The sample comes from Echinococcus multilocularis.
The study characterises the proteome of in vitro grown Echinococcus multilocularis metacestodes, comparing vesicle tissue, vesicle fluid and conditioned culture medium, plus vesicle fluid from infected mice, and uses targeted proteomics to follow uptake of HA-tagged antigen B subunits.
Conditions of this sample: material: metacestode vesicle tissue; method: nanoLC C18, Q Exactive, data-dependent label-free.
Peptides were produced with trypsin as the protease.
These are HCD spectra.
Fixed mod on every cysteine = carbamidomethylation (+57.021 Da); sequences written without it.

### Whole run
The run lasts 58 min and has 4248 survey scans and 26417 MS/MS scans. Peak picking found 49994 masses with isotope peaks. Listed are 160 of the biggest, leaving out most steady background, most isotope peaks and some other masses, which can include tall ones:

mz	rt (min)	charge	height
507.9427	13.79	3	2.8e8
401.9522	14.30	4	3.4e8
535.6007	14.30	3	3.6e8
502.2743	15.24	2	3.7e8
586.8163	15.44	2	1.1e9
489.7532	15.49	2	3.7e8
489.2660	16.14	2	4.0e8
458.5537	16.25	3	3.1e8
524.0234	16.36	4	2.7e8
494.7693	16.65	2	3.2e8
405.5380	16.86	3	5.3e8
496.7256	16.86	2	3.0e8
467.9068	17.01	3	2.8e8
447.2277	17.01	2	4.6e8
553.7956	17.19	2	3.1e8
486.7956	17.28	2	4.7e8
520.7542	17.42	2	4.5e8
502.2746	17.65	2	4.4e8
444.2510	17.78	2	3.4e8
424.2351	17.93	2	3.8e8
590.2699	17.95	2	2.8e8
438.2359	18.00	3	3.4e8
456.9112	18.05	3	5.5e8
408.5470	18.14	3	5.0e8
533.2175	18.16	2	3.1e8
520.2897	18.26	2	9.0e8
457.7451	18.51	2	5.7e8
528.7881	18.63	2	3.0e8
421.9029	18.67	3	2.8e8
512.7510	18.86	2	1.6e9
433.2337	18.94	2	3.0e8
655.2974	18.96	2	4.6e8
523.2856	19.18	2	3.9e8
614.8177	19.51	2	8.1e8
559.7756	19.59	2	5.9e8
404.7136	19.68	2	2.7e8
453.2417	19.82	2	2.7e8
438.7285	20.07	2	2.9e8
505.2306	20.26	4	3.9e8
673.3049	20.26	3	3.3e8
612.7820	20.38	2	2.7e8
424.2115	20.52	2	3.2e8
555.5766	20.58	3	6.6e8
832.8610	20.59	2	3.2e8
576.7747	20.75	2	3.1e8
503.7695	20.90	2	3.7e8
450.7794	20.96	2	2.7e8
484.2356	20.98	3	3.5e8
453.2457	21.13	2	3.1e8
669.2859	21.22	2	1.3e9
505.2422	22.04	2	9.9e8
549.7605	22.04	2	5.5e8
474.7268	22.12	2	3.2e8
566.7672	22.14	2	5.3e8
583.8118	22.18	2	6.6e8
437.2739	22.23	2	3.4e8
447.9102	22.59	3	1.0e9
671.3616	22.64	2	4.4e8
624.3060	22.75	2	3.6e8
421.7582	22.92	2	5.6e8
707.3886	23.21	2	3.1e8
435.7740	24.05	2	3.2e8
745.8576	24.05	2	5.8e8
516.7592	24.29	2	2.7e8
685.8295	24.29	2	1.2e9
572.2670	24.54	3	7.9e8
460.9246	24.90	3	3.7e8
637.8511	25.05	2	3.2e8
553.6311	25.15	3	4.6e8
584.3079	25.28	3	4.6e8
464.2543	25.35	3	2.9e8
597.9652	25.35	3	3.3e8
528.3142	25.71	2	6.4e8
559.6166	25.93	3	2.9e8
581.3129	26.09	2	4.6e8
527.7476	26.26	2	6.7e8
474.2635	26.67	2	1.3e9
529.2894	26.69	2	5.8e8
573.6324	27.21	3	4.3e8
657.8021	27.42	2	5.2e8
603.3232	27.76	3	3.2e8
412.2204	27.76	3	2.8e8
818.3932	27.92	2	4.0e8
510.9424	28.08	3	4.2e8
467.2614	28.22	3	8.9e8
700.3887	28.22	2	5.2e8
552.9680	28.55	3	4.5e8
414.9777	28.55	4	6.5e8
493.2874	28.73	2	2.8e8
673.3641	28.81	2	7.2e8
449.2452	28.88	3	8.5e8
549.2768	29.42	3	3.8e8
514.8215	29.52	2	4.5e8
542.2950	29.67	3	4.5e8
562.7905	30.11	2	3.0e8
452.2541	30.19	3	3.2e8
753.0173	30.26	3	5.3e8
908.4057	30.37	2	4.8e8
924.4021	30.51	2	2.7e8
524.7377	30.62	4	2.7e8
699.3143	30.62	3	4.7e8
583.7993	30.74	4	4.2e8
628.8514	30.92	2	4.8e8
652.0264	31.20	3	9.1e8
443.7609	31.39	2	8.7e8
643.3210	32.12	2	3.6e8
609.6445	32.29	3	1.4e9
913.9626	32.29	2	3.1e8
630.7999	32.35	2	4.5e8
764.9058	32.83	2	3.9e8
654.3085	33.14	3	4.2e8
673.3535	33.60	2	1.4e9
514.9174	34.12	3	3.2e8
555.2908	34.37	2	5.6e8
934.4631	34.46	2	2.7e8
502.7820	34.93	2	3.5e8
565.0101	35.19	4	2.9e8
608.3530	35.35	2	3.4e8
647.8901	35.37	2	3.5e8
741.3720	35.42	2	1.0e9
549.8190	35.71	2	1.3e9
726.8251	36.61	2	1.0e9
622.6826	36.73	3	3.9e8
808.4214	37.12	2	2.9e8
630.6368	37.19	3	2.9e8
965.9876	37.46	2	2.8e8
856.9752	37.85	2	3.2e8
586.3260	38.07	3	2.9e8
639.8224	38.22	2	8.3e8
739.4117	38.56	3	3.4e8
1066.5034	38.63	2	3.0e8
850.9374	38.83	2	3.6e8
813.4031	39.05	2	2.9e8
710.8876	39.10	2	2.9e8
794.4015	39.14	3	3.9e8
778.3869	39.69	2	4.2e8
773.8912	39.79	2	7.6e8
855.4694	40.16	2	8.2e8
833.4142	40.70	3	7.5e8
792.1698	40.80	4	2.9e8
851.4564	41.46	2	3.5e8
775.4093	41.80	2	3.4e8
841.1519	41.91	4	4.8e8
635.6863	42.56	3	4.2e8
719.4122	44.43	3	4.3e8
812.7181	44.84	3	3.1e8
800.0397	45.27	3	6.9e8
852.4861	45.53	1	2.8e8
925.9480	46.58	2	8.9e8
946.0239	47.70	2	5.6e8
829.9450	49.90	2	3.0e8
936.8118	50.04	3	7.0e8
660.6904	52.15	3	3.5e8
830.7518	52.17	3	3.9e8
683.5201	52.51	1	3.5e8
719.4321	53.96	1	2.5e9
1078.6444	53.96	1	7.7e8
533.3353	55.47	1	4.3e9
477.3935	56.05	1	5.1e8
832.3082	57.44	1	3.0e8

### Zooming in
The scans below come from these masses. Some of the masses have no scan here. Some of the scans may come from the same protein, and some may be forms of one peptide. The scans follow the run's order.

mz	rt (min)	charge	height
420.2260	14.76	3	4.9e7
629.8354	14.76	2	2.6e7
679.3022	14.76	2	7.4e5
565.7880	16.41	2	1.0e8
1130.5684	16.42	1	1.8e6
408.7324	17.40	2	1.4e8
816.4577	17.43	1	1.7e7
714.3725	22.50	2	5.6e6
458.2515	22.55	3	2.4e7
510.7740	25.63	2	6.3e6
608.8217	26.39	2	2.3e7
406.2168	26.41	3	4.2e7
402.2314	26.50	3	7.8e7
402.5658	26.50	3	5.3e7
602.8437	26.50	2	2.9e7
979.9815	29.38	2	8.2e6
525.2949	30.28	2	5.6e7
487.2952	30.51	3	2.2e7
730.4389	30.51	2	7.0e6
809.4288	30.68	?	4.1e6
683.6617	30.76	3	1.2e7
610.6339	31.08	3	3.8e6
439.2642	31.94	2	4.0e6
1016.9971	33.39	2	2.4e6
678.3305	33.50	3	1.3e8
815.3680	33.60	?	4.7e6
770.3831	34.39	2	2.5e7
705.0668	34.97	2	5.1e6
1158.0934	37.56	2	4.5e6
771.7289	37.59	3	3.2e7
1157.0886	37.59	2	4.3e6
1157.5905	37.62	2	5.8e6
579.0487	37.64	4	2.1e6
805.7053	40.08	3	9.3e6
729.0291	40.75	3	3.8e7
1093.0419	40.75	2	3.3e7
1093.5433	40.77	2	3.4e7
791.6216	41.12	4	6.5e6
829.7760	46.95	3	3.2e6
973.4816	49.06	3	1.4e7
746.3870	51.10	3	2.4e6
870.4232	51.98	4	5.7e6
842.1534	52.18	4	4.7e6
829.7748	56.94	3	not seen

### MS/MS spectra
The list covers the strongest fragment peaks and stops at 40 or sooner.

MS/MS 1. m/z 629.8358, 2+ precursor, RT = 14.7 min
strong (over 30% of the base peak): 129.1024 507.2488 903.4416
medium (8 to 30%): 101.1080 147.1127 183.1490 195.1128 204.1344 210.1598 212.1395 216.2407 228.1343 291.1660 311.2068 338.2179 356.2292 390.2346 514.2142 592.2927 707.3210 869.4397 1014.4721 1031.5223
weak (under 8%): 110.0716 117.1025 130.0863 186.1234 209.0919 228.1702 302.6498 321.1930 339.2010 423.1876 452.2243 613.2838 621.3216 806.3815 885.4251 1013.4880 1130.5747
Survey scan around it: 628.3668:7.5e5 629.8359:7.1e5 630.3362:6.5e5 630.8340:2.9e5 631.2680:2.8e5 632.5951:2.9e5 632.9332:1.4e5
Plausible peptides:
* KVQPVDSDVSGK (99%)
From: Elongation factor 2 (EmuJ_000865300, A0A068Y960)
Fragment matches:
101.1080	a1
129.1024	y1-H2O
130.0863	y1-NH3
147.1127	y1
186.1234	y2-H2O
204.1344	y2
210.1598	b2-H2O
228.1343	int. VQ
228.1702	b2
291.1660	y3
338.2179	b3-H2O
339.2010	b3-NH3
356.2292	b3
390.2346	y4
452.2243	y9 2+
507.2488	y10-H2O 2+
514.2142	int. PVDSD
592.2927	y6
613.2838	int. PVDSDV
621.3216	parent-NH3 2+
707.3210	y7
806.3815	y8
869.4397	b8
885.4251	y9-H2O
903.4416	y9
1013.4880	y10-H2O
1014.4721	y10-NH3
1130.5747	y11

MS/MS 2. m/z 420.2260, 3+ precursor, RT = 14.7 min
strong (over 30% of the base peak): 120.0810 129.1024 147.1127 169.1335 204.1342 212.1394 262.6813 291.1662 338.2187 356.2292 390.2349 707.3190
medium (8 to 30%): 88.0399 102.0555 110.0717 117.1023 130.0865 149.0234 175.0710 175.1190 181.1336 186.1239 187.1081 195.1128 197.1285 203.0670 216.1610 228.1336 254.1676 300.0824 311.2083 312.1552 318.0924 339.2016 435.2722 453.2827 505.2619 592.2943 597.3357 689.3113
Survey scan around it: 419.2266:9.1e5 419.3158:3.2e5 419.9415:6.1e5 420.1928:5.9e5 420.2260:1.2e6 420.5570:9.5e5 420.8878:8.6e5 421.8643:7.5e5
The same neutral mass as scan 1, at another charge and at about the same time. Shared peaks include scan 1's b3, y1, y2, y3, y4, y6 and y7.
Plausible peptides:
* KVQPVDSDVSGK (99%)
From: Elongation factor 2 (EmuJ_000865300, A0A068Y960)
Fragment matches:
88.0399	imm D
129.1024	y1-H2O
130.0865	y1-NH3
147.1127	y1
169.1335	int. PV-CO
175.0710	int. DS-CO
186.1239	y2-H2O
187.1081	y2-NH3
197.1285	int. PV
203.0670	int. DS
204.1342	y2
228.1336	int. VQ
291.1662	y3
300.0824	int. DSD-H2O
312.1552	int. PVD
318.0924	int. DSD
338.2187	b3-H2O
339.2016	b3-NH3
356.2292	b3
390.2349	y4
435.2722	b4-H2O
453.2827	b4
505.2619	y5
592.2943	y6
689.3113	y7-H2O
707.3190	y7

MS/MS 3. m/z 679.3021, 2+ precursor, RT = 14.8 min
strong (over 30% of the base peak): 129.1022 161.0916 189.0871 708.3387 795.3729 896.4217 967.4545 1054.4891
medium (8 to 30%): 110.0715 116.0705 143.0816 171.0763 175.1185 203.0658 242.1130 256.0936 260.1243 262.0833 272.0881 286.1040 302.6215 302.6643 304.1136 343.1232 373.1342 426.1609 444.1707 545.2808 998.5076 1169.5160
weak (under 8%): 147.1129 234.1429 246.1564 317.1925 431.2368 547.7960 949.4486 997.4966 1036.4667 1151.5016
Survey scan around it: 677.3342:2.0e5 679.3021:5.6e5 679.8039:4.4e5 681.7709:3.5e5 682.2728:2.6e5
Plausible peptides:
* TSDSATSYNNAAR (99%)
From: GDP-Man:Man(3)GlcNAc(2)-PP-Dol alpha-1,2-mannosyltransferase (EmuJ_001082300, A0A068YII4)
Fragment matches:
143.0816	int. AA
161.0916	a2
171.0763	b2-H2O
175.1185	y1
189.0871	b2
203.0658	int. SD
242.1130	int. SAT-H2O
246.1564	y2
260.1243	int. SAT
286.1040	b3-H2O
304.1136	b3
317.1925	y3
373.1342	b4-H2O
431.2368	y4
444.1707	b5-H2O
545.2808	y5
708.3387	y6
795.3729	y7
896.4217	y8
949.4486	y9-H2O
967.4545	y9
1054.4891	y10
1151.5016	y11-H2O
1169.5160	y11

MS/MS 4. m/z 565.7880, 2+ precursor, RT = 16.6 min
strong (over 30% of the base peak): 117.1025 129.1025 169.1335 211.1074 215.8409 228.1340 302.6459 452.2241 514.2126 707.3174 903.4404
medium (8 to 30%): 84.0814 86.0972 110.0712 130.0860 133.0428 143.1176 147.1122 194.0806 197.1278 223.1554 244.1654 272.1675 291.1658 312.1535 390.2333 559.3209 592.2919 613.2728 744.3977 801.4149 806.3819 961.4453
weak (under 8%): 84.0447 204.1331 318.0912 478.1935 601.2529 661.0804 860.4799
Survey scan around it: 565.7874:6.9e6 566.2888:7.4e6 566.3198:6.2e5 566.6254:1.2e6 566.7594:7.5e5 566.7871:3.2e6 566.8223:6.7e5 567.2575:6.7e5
Against scan 2, the neutral mass is about 128.09 Da lighter. Recurring here: scan 2's y1, y2, y3, y4, y6 and y7. Moved by the same mass: that scan's b3 to 228.1340 (b2 here).
Plausible peptides:
* VQPVDSDVSGK (99%)
From: Elongation factor 2 (EmuJ_000865300, A0A068Y960)
Fragment matches:
84.0447	imm Q-NH3
84.0814	imm K-NH3
129.1025	y1-H2O
130.0860	y1-NH3
147.1122	y1
169.1335	int. PV-CO
197.1278	int. PV
204.1331	y2
211.1074	b2-NH3
228.1340	b2
291.1658	y3
312.1535	int. PVD
318.0912	int. DSD
390.2333	y4
452.2241	y9 2+
514.2126	int. PVDSD
592.2919	y6
707.3174	y7
806.3819	y8
903.4404	y9

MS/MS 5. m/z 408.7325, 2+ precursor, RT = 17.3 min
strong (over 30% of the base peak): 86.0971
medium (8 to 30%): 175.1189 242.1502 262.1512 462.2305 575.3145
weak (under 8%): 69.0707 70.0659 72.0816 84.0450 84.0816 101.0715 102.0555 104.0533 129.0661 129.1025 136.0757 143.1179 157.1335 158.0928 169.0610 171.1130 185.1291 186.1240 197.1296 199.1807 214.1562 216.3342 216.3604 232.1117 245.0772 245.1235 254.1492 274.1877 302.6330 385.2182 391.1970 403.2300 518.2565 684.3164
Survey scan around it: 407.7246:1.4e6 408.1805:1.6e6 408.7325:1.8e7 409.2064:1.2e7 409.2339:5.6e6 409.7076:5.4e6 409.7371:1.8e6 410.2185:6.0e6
Plausible peptides:
* AGIIAESR (99%)
From: Elongation factor 2 (EmuJ_000865300, A0A068Y960)
Fragment matches:
84.0450	imm E-H2O
86.0971	imm L/I
101.0715	a2
102.0555	imm E
129.0661	b2
143.1179	int. GI-CO
157.1335	int. IA-CO
158.0928	y1-NH3
171.1130	int. GI
175.1189	y1
185.1291	int. IA
214.1562	a3
242.1502	b3
245.1235	y2-NH3
262.1512	y2
391.1970	y3
462.2305	y4
575.3145	y5

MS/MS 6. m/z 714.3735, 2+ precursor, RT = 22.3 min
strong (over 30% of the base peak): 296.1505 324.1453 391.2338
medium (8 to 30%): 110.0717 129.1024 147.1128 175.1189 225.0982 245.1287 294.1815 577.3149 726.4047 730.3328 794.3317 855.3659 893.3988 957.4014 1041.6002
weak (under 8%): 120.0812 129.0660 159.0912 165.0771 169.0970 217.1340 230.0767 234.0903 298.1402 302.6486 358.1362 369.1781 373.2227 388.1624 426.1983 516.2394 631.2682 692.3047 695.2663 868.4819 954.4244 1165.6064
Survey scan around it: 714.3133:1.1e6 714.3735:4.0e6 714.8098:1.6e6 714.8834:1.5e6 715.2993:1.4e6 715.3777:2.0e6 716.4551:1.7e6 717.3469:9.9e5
Plausible peptides: none found

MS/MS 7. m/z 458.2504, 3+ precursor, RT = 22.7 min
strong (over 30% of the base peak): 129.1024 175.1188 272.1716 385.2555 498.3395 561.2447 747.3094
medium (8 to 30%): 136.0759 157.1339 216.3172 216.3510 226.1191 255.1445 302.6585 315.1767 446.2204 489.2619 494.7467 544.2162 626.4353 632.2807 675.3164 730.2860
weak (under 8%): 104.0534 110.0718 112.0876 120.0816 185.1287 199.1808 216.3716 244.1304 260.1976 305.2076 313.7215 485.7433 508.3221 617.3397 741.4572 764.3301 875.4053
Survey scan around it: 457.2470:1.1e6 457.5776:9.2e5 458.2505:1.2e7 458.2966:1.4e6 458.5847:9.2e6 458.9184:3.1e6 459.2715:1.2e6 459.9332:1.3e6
Plausible peptides:
* RTGMDADKLLPR (99%)
From: Elongation factor 2 (EmuJ_000865300, A0A068Y960)
Fragment matches:
104.0534	imm M
112.0876	imm R-NH3
175.1188	y1
244.1304	int. DK
255.1445	y2-NH3
272.1716	y2
305.2076	y5-NH3 2+
313.7215	y5 2+
315.1767	b3
385.2555	y3
446.2204	b4
485.7433	b9-H2O 2+
494.7467	b9 2+
498.3395	y4
544.2162	b5-NH3
561.2447	b5
626.4353	y5
632.2807	b6
730.2860	b7-NH3
741.4572	y6
747.3094	b7
875.4053	b8

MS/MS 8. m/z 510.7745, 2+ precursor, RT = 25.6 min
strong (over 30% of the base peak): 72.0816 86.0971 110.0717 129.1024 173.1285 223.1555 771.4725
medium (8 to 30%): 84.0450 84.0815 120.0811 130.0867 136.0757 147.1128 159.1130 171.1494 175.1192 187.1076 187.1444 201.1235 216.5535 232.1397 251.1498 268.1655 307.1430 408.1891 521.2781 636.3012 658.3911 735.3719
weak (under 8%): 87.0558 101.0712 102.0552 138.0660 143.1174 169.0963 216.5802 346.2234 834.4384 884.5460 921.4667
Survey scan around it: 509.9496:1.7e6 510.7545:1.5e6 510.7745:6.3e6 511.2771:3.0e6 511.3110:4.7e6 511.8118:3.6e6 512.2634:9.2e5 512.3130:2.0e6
Plausible peptides:
* VSNLLMTDK (25%)
* SVVNDFIAR (20%)
Fragment matches for the leading candidate:
72.0816	imm V
84.0815	imm K-NH3
86.0971	imm L/I
87.0558	imm N
129.1024	y1-H2O
130.0867	y1-NH3
147.1128	y1
159.1130	a2
169.0963	b2-H2O
187.1076	b2
834.4384	y7
921.4667	y8

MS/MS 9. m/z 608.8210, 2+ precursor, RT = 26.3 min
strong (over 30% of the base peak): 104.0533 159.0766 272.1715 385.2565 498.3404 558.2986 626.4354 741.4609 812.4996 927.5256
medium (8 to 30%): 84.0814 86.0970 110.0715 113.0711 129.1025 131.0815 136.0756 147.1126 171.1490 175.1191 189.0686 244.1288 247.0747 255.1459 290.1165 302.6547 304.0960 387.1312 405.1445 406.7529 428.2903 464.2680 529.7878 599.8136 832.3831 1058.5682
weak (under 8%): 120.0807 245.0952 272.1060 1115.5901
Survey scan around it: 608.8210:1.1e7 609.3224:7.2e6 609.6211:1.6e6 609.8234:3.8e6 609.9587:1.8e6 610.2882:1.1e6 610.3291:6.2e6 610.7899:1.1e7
Compared with scan 7, the neutral mass is about 156.10 Da lighter. Recurring here: that scan's y1, y2, y3, y4, y5 and y6. Shifted by that mass: that scan's b3 to 159.0766 (b2 here), b4 to 290.1165 (b3 here), b5 to 405.1445 (b4 here).
Plausible peptides:
* TGMDADKLLPR (99%)
From: Elongation factor 2 (EmuJ_000865300, A0A068Y960)
Fragment matches:
84.0814	imm K-NH3
86.0970	imm L/I
104.0533	imm M
131.0815	a2
159.0766	b2
175.1191	y1
189.0686	int. GM
244.1288	int. DK
247.0747	int. MD
255.1459	y2-NH3
272.1060	b3-H2O
272.1715	y2
290.1165	b3
304.0960	int. GMD
385.2565	y3
387.1312	b4-H2O
405.1445	b4
406.7529	y7 2+
464.2680	y8 2+
498.3404	y4
529.7878	y9 2+
558.2986	y10 2+
599.8136	parent-H2O 2+
626.4354	y5
741.4609	y6
812.4996	y7
832.3831	b8
927.5256	y8
1058.5682	y9
1115.5901	y10

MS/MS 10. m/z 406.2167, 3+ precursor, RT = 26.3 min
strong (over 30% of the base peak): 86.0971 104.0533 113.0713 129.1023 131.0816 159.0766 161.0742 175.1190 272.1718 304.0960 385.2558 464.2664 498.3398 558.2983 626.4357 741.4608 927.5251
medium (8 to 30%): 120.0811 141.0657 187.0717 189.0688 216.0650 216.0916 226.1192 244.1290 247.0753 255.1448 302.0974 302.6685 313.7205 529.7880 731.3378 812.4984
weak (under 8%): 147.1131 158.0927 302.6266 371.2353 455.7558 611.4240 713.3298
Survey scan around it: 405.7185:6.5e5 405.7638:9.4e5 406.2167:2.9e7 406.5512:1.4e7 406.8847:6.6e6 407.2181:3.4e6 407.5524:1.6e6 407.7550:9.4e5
Same neutral mass as scan 9, in a different charge state and at about the same time. The peaks in common include that scan's y4, y5, y6, y7, y8, y8 2+, y9 2+ and y10 2+.
Plausible peptides:
* TGMDADKLLPR (99%)
From: Elongation factor 2 (EmuJ_000865300, A0A068Y960)
Fragment matches:
86.0971	imm L/I
104.0533	imm M
131.0816	a2
141.0657	b2-H2O
158.0927	y1-NH3
159.0766	b2
161.0742	int. GM-CO
175.1190	y1
187.0717	int. DA
189.0688	int. GM
244.1290	int. DK
247.0753	int. MD
255.1448	y2-NH3
272.1718	y2
302.0974	int. DAD
304.0960	int. GMD
313.7205	y5 2+
371.2353	y6 2+
385.2558	y3
455.7558	y8-NH3 2+
464.2664	y8 2+
498.3398	y4
529.7880	y9 2+
558.2983	y10 2+
626.4357	y5
741.4608	y6
812.4984	y7
927.5251	y8

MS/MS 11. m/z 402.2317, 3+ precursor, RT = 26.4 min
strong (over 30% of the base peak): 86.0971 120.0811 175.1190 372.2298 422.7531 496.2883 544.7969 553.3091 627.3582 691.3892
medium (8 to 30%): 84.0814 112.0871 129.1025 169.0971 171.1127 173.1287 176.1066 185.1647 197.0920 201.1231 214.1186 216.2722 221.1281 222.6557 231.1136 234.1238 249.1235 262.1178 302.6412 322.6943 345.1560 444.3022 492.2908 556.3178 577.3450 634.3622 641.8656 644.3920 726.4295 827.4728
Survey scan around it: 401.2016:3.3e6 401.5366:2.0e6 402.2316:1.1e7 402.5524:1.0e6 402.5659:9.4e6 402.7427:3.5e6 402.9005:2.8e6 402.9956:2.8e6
Plausible peptides:
* VNFTVAEIRR (99%)
From: Elongation factor 2 (EmuJ_000865300, A0A068Y960)
Fragment matches:
86.0971	imm L/I
112.0871	imm R-NH3
120.0811	imm F
171.1127	int. VA
173.1287	int. TV-CO
175.1190	y1
197.0920	b2-NH3
201.1231	int. TV
214.1186	b2
221.1281	int. FT-CO
222.6557	y3 2+
231.1136	int. FT-H2O
234.1238	int. NF-CO
249.1235	int. FT
262.1178	int. NF
322.6943	y5 2+
372.2298	y6 2+
422.7531	y7 2+
444.3022	y3
496.2883	y8 2+
544.7969	y9-NH3 2+
553.3091	y9 2+
556.3178	y4-NH3
627.3582	y5-NH3
726.4295	y6-NH3
827.4728	y7-NH3

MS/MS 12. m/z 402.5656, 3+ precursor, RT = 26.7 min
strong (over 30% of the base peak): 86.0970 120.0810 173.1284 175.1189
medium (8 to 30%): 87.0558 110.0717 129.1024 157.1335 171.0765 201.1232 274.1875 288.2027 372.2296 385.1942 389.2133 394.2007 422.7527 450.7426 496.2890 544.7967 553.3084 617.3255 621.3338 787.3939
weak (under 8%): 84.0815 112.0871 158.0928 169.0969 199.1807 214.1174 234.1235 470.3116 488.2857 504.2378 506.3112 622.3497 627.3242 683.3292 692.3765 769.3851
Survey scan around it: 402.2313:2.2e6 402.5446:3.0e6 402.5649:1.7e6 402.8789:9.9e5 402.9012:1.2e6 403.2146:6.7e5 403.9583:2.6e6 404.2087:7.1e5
Plausible peptides:
* VNFTVAEIRR at M+1 (99%)
From: Elongation factor 2 (EmuJ_000865300, A0A068Y960)
Fragment matches:
86.0970	imm L/I
87.0558	imm N
112.0871	imm R-NH3
120.0810	imm F
158.0928	y1-NH3
173.1284	int. TV-CO
175.1189	y1
201.1232	int. TV
214.1174	b2
372.2296	y6 2+
422.7527	y7 2+
496.2890	y8 2+
544.7967	y9-NH3 2+
553.3084	y9 2+

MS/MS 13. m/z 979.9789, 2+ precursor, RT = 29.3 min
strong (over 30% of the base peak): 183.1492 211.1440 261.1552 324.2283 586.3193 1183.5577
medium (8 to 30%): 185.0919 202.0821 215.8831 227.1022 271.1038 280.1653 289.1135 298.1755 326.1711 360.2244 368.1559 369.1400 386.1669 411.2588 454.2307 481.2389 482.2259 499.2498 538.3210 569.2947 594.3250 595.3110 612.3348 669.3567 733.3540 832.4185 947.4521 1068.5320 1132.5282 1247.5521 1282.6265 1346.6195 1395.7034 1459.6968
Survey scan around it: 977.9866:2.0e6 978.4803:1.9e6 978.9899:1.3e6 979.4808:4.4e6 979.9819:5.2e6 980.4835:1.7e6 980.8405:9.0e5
Plausible peptides: unknown

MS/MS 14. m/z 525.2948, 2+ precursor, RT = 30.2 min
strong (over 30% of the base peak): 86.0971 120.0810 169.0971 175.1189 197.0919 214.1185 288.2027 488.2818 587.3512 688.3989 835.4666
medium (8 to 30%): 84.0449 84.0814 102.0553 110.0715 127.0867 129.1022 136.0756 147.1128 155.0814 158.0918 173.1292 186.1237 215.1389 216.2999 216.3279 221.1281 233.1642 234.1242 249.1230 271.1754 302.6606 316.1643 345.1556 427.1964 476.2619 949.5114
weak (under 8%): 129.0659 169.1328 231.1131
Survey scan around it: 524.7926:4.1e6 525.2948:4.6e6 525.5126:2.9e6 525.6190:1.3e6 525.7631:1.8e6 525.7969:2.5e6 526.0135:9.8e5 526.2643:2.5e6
Plausible peptides:
* VNFTVAEIR at M+1 (99%)
From: Elongation factor 2 (EmuJ_000865300, A0A068Y960)
Fragment matches:
84.0449	imm E-H2O
86.0971	imm L/I
102.0553	imm E
120.0810	imm F
158.0918	y1-NH3
175.1189	y1
186.1237	a2
197.0919	b2-NH3
214.1185	b2
221.1281	int. FT-CO
231.1131	int. FT-H2O
249.1230	int. FT
271.1754	y2-NH3
288.2027	y2
488.2818	y4
587.3512	y5
688.3989	y6
835.4666	y7
949.5114	y8

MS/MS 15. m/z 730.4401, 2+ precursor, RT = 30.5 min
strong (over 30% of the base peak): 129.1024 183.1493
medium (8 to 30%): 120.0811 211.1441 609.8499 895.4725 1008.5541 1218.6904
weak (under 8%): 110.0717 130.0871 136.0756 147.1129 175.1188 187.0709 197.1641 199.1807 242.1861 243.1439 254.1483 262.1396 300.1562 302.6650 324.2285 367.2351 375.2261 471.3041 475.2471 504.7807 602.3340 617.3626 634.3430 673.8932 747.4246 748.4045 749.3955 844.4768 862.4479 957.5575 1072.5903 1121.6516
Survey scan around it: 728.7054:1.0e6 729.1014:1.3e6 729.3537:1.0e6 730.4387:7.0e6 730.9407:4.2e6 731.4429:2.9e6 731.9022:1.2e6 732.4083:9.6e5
Plausible peptides:
* IKPILFMNKLDK (99%)
From: Elongation factor 2 (EmuJ_000865300, A0A068Y960)
Fragment matches:
120.0811	imm F
129.1024	y1-H2O
130.0871	y1-NH3
147.1129	y1
242.1861	b2
262.1396	y2
324.2285	int. PIL
375.2261	y3
504.7807	y8 2+
602.3340	int. PILFM
609.8499	y10 2+
617.3626	y5
673.8932	y11 2+
748.4045	y6
895.4725	y7
957.5575	b8
1008.5541	y8
1218.6904	y10

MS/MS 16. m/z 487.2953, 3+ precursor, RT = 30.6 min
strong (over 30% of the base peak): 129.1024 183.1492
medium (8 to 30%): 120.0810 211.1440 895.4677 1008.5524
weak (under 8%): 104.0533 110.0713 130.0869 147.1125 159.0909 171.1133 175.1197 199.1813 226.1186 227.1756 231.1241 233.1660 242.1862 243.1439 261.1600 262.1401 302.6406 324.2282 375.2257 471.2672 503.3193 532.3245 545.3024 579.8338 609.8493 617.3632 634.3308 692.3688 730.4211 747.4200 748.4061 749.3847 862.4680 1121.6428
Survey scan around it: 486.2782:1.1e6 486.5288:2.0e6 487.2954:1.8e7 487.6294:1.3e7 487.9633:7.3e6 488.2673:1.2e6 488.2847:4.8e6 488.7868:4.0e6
Same neutral mass as scan 15, in a different charge state and at about the same time. The peaks in common include that scan's y1, y2, y3, y5, y6, y7, y8 and y10 2+.
Plausible peptides:
* IKPILFMNKLDK (99%)
From: Elongation factor 2 (EmuJ_000865300, A0A068Y960)
Fragment matches:
104.0533	imm M
120.0810	imm F
129.1024	y1-H2O
130.0869	y1-NH3
147.1125	y1
242.1862	b2
262.1401	y2
324.2282	int. PIL
375.2257	y3
503.3193	y4
609.8493	y10 2+
617.3632	y5
748.4061	y6
895.4677	y7
1008.5524	y8
1121.6428	y9

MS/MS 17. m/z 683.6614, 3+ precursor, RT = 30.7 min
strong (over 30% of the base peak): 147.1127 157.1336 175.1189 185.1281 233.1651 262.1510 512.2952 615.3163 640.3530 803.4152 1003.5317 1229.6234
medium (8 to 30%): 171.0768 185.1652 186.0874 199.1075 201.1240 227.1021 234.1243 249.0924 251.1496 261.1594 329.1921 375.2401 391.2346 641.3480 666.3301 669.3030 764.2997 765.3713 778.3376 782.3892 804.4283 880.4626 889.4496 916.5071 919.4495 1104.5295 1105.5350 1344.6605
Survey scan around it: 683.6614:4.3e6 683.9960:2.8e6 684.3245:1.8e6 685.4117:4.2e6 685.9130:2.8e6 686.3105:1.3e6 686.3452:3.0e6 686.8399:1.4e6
Plausible peptides:
* ALSTM[Oxidation]GQDPESLYQHLSR (99%)
From: Elongation factor 2 (EmuJ_000865300, A0A068Y960)
Fragment matches:
157.1336	a2
175.1189	y1
185.1281	b2
186.0874	int. GQ
199.1075	int. PE-CO
201.1240	int. LS
227.1021	int. PE
249.0924	int. TM[Oxidation]
251.1496	int. HL
262.1510	y2
375.2401	y3
512.2952	y4
615.3163	y10 2+
640.3530	y5
765.3713	y13 2+
803.4152	y6
916.5071	y7
1003.5317	y8
1229.6234	y10
1344.6605	y11
Looks chimeric with: IFGQHIAEYMR, 2+, precursor 682.84. Ions: b2 261.1594, y5 669.3030, y6 782.3892, y7 919.4495, y9 1104.5295

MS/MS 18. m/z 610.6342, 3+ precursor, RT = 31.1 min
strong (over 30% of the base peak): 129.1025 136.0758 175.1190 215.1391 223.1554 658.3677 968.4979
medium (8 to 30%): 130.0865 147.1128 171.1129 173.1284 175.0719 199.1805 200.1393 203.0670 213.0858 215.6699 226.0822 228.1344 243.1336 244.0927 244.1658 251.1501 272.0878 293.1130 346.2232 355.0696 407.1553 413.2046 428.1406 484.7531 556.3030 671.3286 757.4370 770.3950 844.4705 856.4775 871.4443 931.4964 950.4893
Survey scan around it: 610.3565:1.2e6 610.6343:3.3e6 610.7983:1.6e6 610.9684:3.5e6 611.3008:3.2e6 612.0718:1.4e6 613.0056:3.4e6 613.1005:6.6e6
Plausible peptides:
* LEGGYENVPTVDIHMR (90%)
From: Procollagen lysine2 oxoglutarate 5 dioxygenase (EmuJ_000443900, A0A068Y285)
Fragment matches:
136.0758	imm Y
175.1190	y1
215.1391	a2
226.0822	int. EGG-H2O
243.1336	b2
244.0927	int. EGG
407.1553	int. YEN
413.2046	int. PTVD
484.7531	y8 2+
556.3030	y4
671.3286	y5
770.3950	y6
871.4443	y7
950.4893	y8-H2O
968.4979	y8

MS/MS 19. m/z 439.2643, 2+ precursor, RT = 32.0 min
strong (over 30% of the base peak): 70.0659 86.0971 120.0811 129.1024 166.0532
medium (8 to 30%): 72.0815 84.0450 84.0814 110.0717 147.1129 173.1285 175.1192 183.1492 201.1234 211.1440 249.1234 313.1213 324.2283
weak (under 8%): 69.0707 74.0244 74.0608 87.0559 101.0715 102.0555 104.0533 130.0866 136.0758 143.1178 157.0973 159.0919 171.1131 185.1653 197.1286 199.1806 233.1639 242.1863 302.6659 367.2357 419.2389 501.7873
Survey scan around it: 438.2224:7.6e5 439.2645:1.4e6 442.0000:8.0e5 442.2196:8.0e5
Plausible peptides: no peptide assigned

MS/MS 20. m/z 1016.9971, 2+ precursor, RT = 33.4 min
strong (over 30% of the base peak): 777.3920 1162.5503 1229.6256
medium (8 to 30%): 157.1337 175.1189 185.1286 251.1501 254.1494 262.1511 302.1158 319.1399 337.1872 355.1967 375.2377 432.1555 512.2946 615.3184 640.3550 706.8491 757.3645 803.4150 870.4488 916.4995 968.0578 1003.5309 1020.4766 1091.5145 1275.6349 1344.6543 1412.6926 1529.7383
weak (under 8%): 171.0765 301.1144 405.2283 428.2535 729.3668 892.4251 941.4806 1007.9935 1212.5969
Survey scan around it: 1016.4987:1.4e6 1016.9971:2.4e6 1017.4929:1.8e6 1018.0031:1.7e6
Relative to scan 17, this peptide measures about 15.98 Da lighter. The peaks in common include that scan's y4, y5, y6, y7, y8, y10, y10 2+ and y11.
Plausible peptides:
* ALSTMGQDPESLYQHLSR (90%)
From: Elongation factor 2 (EmuJ_000865300, A0A068Y960)
Fragment matches:
157.1337	a2
175.1189	y1
185.1286	b2
251.1501	int. HL
254.1494	b3-H2O
262.1511	y2
301.1144	int. GQD
355.1967	b4-H2O
375.2377	y3
432.1555	int. MGQD
512.2946	y4
615.3184	y10 2+
640.3550	y5
803.4150	y6
916.4995	y7
1003.5309	y8
1007.9935	parent-H2O 2+
1212.5969	y10-NH3
1229.6256	y10
1344.6543	y11
1529.7383	y13

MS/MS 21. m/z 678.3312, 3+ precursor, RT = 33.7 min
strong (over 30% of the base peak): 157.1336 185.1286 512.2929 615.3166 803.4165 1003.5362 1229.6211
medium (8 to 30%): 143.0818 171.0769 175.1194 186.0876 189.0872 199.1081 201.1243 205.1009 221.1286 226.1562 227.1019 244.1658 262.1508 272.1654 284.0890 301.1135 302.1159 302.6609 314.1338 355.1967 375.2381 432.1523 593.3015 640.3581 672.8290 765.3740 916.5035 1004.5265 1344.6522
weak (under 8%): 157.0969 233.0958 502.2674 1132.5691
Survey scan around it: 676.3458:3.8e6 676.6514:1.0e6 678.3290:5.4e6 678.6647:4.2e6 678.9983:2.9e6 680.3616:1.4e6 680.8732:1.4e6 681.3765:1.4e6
Same neutral mass as scan 20, in a different charge state and at about the same time. Shared peaks include scan 20's y4, y5, y6, y7, y8, y10, y10 2+ and y11.
Plausible peptides:
* ALSTMGQDPESLYQHLSR (99%)
From: Elongation factor 2 (EmuJ_000865300, A0A068Y960)
Fragment matches:
157.1336	a2
171.0769	int. ST-H2O
175.1194	y1
185.1286	b2
186.0876	int. GQ
189.0872	int. ST
199.1081	int. PE-CO
201.1243	int. LS
205.1009	int. TM-CO
227.1019	int. PE
233.0958	int. TM
244.1658	a3
262.1508	y2
272.1654	b3
301.1135	int. GQD
314.1338	int. PES
355.1967	b4-H2O
375.2381	y3
432.1523	int. MGQD
502.2674	y8 2+
512.2929	y4
615.3166	y10 2+
640.3581	y5
672.8290	y11 2+
765.3740	y13 2+
803.4165	y6
916.5035	y7
1003.5362	y8
1132.5691	y9
1229.6211	y10
1344.6522	y11

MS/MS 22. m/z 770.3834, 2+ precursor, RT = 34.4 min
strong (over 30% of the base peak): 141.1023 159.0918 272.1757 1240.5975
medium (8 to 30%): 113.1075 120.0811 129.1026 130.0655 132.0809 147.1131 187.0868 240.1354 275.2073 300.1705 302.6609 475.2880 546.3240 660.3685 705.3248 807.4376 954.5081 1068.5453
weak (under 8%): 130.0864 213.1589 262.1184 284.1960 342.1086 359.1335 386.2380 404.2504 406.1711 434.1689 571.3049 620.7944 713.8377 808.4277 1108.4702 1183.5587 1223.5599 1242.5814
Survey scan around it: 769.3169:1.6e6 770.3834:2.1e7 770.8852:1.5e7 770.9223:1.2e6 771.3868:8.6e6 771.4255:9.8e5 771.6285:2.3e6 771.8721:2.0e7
Plausible peptides:
* LWGDNFFNAAEKK (99%)
From: Elongation factor 2 (EmuJ_000865300, A0A068Y960)
Fragment matches:
120.0811	imm F
129.1026	y1-H2O
130.0864	y1-NH3
147.1131	y1
159.0918	imm W
262.1184	int. NF
272.1757	a2
275.2073	y2
300.1705	b2
359.1335	int. WGD
386.2380	y3-H2O
404.2504	y3
434.1689	int. GDNF
475.2880	y4
546.3240	y5
620.7944	y11 2+
660.3685	y6
705.3248	y12-NH3 2+
713.8377	y12 2+
807.4376	y7
954.5081	y8
1068.5453	y9
1223.5599	y11-NH3
1240.5975	y11

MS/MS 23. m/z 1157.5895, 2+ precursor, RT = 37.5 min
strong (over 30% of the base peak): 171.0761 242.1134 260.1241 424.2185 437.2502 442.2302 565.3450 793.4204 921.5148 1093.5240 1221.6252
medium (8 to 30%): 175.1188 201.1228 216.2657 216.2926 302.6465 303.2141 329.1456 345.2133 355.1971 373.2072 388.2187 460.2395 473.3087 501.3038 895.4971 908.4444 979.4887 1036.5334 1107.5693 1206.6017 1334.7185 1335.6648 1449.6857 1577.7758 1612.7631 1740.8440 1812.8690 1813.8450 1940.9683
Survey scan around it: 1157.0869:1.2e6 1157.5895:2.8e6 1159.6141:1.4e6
Plausible peptides:
* STAISLYNELNADQLDYVRK at M+1 (99%)
From: Elongation factor 2 (EmuJ_000865300, A0A068Y960)
Fragment matches:
171.0761	b2-H2O
201.1228	int. IS
242.1134	b3-H2O
260.1241	b3
303.2141	y2
345.2133	a4
355.1971	b4-H2O
373.2072	b4
442.2302	b5-H2O
460.2395	b5
565.3450	y4
921.5148	y7
1036.5334	y8
1107.5693	y9
1206.6017	b11
1221.6252	y10
1334.7185	y11
1577.7758	y13
1740.8440	y14
1940.9683	y16

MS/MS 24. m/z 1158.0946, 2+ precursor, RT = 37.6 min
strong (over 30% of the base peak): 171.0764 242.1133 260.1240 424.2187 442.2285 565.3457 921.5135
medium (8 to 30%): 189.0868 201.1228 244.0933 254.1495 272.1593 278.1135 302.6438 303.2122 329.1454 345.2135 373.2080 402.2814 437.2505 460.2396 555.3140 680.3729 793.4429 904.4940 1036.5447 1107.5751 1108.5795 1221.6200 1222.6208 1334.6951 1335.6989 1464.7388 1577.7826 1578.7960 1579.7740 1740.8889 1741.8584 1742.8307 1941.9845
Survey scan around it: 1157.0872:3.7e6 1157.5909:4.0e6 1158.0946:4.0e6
Plausible peptides:
* STAISLYNELNADQLDYVRK at M+2 (95%)
From: Elongation factor 2 (EmuJ_000865300, A0A068Y960)
Fragment matches:
171.0764	b2-H2O
189.0868	b2
201.1228	int. IS
242.1133	b3-H2O
244.0933	int. NE
254.1495	int. AIS-H2O
260.1240	b3
272.1593	int. AIS
278.1135	int. YN
303.2122	y2
345.2135	a4
373.2080	b4
402.2814	y3
442.2285	b5-H2O
460.2396	b5
555.3140	b6-H2O
565.3457	y4
680.3729	y5
904.4940	y7-NH3
921.5135	y7
1036.5447	y8
1107.5751	y9
1108.5795	y9 isotope
1221.6200	y10
1222.6208	y10 isotope
1334.6951	y11
1335.6989	y11 isotope
1577.7826	y13
1578.7960	y13 isotope

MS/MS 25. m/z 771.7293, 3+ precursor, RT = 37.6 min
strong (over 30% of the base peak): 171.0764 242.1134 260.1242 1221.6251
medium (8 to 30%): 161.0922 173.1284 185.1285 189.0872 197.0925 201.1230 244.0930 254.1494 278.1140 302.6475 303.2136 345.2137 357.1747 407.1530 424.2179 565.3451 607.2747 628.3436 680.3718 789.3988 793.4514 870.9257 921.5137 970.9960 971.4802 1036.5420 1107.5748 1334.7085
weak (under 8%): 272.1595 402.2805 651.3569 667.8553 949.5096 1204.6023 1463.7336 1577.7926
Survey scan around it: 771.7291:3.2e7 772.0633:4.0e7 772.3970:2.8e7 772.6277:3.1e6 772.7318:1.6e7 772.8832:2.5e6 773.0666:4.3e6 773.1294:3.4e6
Plausible peptides:
* STAISLYNELNADQLDYVRK (99%)
From: Elongation factor 2 (EmuJ_000865300, A0A068Y960)
Fragment matches:
161.0922	a2
171.0764	b2-H2O
173.1284	int. IS-CO
185.1285	int. AI
189.0872	b2
201.1230	int. IS
242.1134	b3-H2O
244.0930	int. NE
254.1494	int. AIS-H2O
260.1242	b3
272.1595	int. AIS
278.1140	int. YN
303.2136	y2
357.1747	int. NEL
402.2805	y3
407.1530	int. YNE
565.3451	y4
667.8553	y11 2+
680.3718	y5
789.3988	y13 2+
793.4514	y6
870.9257	y14 2+
921.5137	y7
970.9960	y16 2+
1036.5420	y8
1107.5748	y9
1204.6023	y10-NH3
1221.6251	y10
1334.7085	y11
1463.7336	y12
1577.7926	y13

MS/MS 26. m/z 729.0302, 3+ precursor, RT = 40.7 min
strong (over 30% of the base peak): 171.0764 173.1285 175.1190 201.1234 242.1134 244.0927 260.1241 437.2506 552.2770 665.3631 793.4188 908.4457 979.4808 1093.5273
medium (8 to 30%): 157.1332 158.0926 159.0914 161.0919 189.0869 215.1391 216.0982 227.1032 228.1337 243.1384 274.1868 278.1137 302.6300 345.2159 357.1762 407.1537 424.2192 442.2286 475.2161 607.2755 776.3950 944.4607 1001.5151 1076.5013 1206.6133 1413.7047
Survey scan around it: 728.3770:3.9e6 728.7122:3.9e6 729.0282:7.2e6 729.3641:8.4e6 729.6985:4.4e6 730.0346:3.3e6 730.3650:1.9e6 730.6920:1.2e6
Against scan 25, this peptide measures about 128.10 Da lighter. Recurring here: that scan's b2 and b3. Moved by the same mass: scan 25's y2 to 175.1190 (y1 here), y3 to 274.1868 (y2 here), y4 to 437.2506 (y3 here), y5 to 552.2770 (y4 here), y6 to 665.3631 (y5 here).
Plausible peptides:
* STAISLYNELNADQLDYVR (99%)
From: Elongation factor 2 (EmuJ_000865300, A0A068Y960)
Fragment matches:
158.0926	y1-NH3
161.0919	a2
171.0764	b2-H2O
173.1285	int. IS-CO
175.1190	y1
189.0869	b2
201.1234	int. IS
216.0982	int. NE-CO
228.1337	int. LN
242.1134	b3-H2O
244.0927	int. NE
260.1241	b3
274.1868	y2
278.1137	int. YN
357.1762	int. NEL
407.1537	int. YNE
437.2506	y3
442.2286	b5-H2O
552.2770	y4
665.3631	y5
776.3950	y6-NH3
793.4188	y6
908.4457	y7
979.4808	b9
1076.5013	y9-NH3
1093.5273	y9

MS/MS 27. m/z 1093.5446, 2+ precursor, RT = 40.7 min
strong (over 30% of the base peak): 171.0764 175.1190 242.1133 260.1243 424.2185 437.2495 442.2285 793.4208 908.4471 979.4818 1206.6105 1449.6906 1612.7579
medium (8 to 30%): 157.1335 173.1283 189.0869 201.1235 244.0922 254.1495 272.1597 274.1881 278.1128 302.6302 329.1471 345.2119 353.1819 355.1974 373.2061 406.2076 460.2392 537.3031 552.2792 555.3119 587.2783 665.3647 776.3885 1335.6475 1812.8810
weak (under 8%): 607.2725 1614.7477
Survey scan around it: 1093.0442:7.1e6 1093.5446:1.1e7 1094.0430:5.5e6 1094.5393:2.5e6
Plausible peptides:
* STAISLYNELNADQLDYVR at M+1 (99%)
From: Elongation factor 2 (EmuJ_000865300, A0A068Y960)
Fragment matches:
171.0764	b2-H2O
173.1283	int. IS-CO
175.1190	y1
189.0869	b2
201.1235	int. IS
242.1133	b3-H2O
244.0922	int. NE
254.1495	int. AIS-H2O
260.1243	b3
272.1597	int. AIS
274.1881	y2
278.1128	int. YN
345.2119	a4
355.1974	b4-H2O
373.2061	b4
437.2495	y3
442.2285	b5-H2O
460.2392	b5
552.2792	y4
555.3119	b6-H2O
665.3647	y5
776.3885	y6-NH3
793.4208	y6
908.4471	y7
979.4818	b9
1206.6105	b11
1335.6475	y11
1449.6906	y12
1612.7579	y13
1812.8810	y15

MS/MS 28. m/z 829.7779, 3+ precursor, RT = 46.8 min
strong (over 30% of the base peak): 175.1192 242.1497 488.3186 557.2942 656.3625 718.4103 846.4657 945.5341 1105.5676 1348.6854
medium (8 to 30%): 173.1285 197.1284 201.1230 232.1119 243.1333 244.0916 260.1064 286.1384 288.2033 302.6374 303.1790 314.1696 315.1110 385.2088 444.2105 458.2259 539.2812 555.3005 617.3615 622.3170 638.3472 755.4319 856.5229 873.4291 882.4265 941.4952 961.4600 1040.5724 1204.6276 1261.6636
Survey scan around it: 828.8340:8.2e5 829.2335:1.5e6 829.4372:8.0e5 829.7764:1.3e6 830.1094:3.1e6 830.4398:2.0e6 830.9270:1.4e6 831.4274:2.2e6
Plausible peptides:
* VTDGALVVVDAVSGVCVQTETVLR (99%)
From: Elongation factor 2 (EmuJ_000865300, A0A068Y960)
Fragment matches:
173.1285	a2
175.1192	y1
201.1230	b2
232.1119	int. VC-CO
242.1497	int. GAL
244.0916	int. DGA
260.1064	int. VC
286.1384	int. VDA
288.2033	y2
314.1696	int. VVD
385.2088	int. VVDA
444.2105	b5
458.2259	int. VQTE
488.3186	y4
539.2812	b6-H2O
557.2942	b6
617.3615	y5
638.3472	b7-H2O
656.3625	b7
718.4103	y6
755.4319	b8
846.4657	y7
945.5341	y8
1040.5724	b11
1105.5676	y9
1204.6276	y10
1261.6636	y11
1348.6854	y12

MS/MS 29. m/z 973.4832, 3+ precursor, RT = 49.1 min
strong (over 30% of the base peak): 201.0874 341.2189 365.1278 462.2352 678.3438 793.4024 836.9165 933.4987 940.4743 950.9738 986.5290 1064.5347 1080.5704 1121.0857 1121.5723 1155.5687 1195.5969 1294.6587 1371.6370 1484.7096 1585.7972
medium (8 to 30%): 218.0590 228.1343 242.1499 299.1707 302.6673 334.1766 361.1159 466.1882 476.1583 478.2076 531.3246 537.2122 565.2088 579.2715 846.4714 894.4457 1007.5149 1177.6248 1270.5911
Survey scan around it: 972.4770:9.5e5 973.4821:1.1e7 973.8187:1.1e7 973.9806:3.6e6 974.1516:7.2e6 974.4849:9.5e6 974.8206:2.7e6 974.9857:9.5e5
Plausible peptides:
* AECGFLINLIDSPGHVDFSSEVTAALR (99%)
From: Elongation factor 2 (EmuJ_000865300, A0A068Y960)
Fragment matches:
201.0874	b2
218.0590	int. CG
228.1343	int. IN
341.2189	int. LIN
361.1159	b3
365.1278	int. CGF
531.3246	y5
537.2122	a5
565.2088	b5
793.4024	y15 2+
836.9165	y16 2+
846.4714	y8
933.4987	y9
950.9738	y18 2+
1007.5149	y19 2+
1064.5347	y20 2+
1080.5704	y10
1121.0857	y21 2+
1177.6248	y22 2+
1195.5969	y11
1294.6587	y12
1585.7972	y15
Looks chimeric with: YGIQITDSQYVVLCMR, 2+, precursor 973.48. Ions: b3 334.1766, b4 462.2352, y3 466.1882, y4 579.2715, y5 678.3438, y7 940.4743, y9 1155.5687, y10 1270.5911, y11 1371.6370

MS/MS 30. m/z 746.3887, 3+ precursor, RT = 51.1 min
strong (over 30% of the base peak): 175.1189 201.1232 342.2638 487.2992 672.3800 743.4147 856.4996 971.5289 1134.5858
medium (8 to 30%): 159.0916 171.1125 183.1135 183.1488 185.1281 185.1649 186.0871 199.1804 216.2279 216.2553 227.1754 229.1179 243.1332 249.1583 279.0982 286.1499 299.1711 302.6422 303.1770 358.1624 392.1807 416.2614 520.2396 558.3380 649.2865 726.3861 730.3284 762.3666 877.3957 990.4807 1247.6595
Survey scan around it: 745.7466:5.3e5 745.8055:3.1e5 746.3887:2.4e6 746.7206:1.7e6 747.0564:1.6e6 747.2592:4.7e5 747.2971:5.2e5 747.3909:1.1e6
Plausible peptides:
* EVLEDSGFLLYDIANAALQR (99%)
From: Procollagen lysine2 oxoglutarate 5 dioxygenase (EmuJ_000443900, A0A068Y285)
Fragment matches:
175.1189	y1
185.1281	int. IA
186.0871	int. AN
199.1804	int. LL-CO
201.1232	a2
227.1754	int. LL
229.1179	b2
243.1332	int. LE
279.0982	int. YD
286.1499	y2-NH3
299.1711	int. IAN
303.1770	y2
358.1624	int. LED
392.1807	int. LYD
416.2614	y3
487.2992	y4
558.3380	y5
672.3800	y6
726.3861	y7-NH3
730.3284	b7
743.4147	y7
856.4996	y8
877.3957	b8
971.5289	y9
990.4807	b9
1134.5858	y10
1247.6595	y11

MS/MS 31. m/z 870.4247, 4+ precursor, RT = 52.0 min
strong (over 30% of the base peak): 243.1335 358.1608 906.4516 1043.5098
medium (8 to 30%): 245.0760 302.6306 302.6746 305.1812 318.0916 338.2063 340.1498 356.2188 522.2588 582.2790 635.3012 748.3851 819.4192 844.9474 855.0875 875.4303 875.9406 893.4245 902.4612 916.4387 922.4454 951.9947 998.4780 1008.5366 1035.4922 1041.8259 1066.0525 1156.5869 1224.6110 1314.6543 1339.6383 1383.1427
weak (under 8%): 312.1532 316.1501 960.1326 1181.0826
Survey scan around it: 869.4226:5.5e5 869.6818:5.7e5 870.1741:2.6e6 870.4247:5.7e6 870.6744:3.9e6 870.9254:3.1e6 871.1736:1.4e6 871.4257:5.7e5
Plausible peptides:
* ELLEDLSDDSTEDLVDKFVSALHSALSQDSAK at M+1 (99%)
From: Procollagen lysine2 oxoglutarate 5 dioxygenase (EmuJ_000443900, A0A068Y285)
Fragment matches:
243.1335	b2
245.0760	int. ED
305.1812	y3
316.1501	int. DLS
318.0916	int. SDD
338.2063	b3-H2O
340.1498	int. LED-H2O
356.2188	b3
358.1608	int. LED
522.2588	y10 2+
582.2790	b5-H2O
635.3012	y6
748.3851	y7
819.4192	y8
844.9474	y16 2+
855.0875	y24 3+
893.4245	y25 3+
902.4612	y17 2+
906.4516	y9
922.4454	y26 3+
951.9947	y18 2+
960.1326	y27 3+
998.4780	y28 3+
1008.5366	y19 2+
1043.5098	y10
1066.0525	y20 2+
1156.5869	y11
1181.0826	y22 2+
1224.6110	y23 2+
1314.6543	y13
1339.6383	y25 2+
1383.1427	y26 2+

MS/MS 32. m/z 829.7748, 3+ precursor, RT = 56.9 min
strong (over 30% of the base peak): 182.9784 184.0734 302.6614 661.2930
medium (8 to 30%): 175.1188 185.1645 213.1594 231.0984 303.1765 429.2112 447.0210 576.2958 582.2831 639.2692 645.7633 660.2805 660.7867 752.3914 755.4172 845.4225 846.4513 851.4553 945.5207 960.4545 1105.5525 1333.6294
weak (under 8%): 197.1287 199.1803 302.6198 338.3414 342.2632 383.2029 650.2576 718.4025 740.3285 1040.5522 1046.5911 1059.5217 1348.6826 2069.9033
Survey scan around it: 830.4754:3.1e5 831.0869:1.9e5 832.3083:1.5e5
Same precursor as scan 28, but 10 min later. The peaks in common include scan 28's b8, b11, y1, y6, y7, y8, y9 and y12.
Plausible peptides:
* VTDGALVVVDAVSGVCVQTETVLR (90%)
From: Elongation factor 2 (EmuJ_000865300, A0A068Y960)
Fragment matches:
175.1188	y1
718.4025	y6
755.4172	b8
846.4513	y7
945.5207	y8
1040.5522	b11
1105.5525	y9
1348.6826	y12

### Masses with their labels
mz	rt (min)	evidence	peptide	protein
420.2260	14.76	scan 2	KVQPVDSDVSGK	Elongation factor 2 (A0A068Y960)
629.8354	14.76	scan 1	KVQPVDSDVSGK	Elongation factor 2 (A0A068Y960)
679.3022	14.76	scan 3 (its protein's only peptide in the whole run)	TSDSATSYNNAAR	GDP-Man:Man(3)GlcNAc(2)-PP-Dol alpha-1,2-mannosyltransferase (A0A068YII4) (rests on one peptide)
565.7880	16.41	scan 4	VQPVDSDVSGK	Elongation factor 2 (A0A068Y960)
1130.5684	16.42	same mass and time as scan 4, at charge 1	VQPVDSDVSGK	Elongation factor 2 (A0A068Y960)
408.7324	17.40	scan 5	AGIIAESR	Elongation factor 2 (A0A068Y960)
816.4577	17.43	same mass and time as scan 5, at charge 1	AGIIAESR	Elongation factor 2 (A0A068Y960)
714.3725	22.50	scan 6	unlabelled	-
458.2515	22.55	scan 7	RTGMDADKLLPR	Elongation factor 2 (A0A068Y960)
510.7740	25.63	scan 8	VSNLLMTDK (only a guess)	-
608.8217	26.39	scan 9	TGMDADKLLPR	Elongation factor 2 (A0A068Y960)
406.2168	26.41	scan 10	TGMDADKLLPR	Elongation factor 2 (A0A068Y960)
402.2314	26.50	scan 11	VNFTVAEIRR	Elongation factor 2 (A0A068Y960)
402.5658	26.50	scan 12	VNFTVAEIRR at M+1	Elongation factor 2 (A0A068Y960)
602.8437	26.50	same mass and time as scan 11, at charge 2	VNFTVAEIRR	Elongation factor 2 (A0A068Y960)
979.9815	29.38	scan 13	unlabelled	-
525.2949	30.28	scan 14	VNFTVAEIR at M+1	Elongation factor 2 (A0A068Y960)
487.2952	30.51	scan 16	IKPILFMNKLDK	Elongation factor 2 (A0A068Y960)
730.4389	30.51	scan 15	IKPILFMNKLDK	Elongation factor 2 (A0A068Y960)
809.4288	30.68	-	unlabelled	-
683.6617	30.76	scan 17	ALSTM[Oxidation]GQDPESLYQHLSR	Elongation factor 2 (A0A068Y960)
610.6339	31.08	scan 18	LEGGYENVPTVDIHMR	Procollagen lysine2 oxoglutarate 5 dioxygenase (A0A068Y285)
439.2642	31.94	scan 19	unlabelled	-
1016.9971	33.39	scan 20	ALSTMGQDPESLYQHLSR	Elongation factor 2 (A0A068Y960)
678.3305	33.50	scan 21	ALSTMGQDPESLYQHLSR	Elongation factor 2 (A0A068Y960)
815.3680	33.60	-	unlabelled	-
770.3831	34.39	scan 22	LWGDNFFNAAEKK	Elongation factor 2 (A0A068Y960)
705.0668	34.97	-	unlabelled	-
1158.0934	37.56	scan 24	STAISLYNELNADQLDYVRK at M+2	Elongation factor 2 (A0A068Y960)
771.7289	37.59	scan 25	STAISLYNELNADQLDYVRK	Elongation factor 2 (A0A068Y960)
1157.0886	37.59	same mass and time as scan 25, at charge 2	STAISLYNELNADQLDYVRK	Elongation factor 2 (A0A068Y960)
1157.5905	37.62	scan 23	STAISLYNELNADQLDYVRK at M+1	Elongation factor 2 (A0A068Y960)
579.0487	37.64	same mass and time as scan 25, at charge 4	STAISLYNELNADQLDYVRK	Elongation factor 2 (A0A068Y960)
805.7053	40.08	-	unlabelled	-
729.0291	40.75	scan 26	STAISLYNELNADQLDYVR	Elongation factor 2 (A0A068Y960)
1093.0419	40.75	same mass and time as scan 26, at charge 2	STAISLYNELNADQLDYVR	Elongation factor 2 (A0A068Y960)
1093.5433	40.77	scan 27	STAISLYNELNADQLDYVR at M+1	Elongation factor 2 (A0A068Y960)
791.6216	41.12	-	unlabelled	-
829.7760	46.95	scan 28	VTDGALVVVDAVSGVCVQTETVLR	Elongation factor 2 (A0A068Y960)
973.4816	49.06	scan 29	AECGFLINLIDSPGHVDFSSEVTAALR	Elongation factor 2 (A0A068Y960)
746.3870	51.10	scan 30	EVLEDSGFLLYDIANAALQR	Procollagen lysine2 oxoglutarate 5 dioxygenase (A0A068Y285)
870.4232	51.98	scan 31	ELLEDLSDDSTEDLVDKFVSALHSALSQDSAK at M+1	Procollagen lysine2 oxoglutarate 5 dioxygenase (A0A068Y285)
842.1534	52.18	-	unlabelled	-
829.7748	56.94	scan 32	VTDGALVVVDAVSGVCVQTETVLR	Elongation factor 2 (A0A068Y960)

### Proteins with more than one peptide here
- Scans 1, 2, 4, 5, 7, 9, 10, 11, 12, 14, 15, 16, 17, 20, 21, 22, 23, 24, 25, 26, 27, 28, 29 and 32: 14 peptides of Elongation factor 2 (EmuJ_000865300, A0A068Y960). These scans cover residues 2-11, 43-50, 72-153, 160-189 and 243-267 of its 850 residues.
- Scans 18, 30 and 31: 3 peptides of Procollagen lysine2 oxoglutarate 5 dioxygenase (EmuJ_000443900, A0A068Y285). These scans cover residues 155-186, 463-482 and 593-608 of its 731 residues.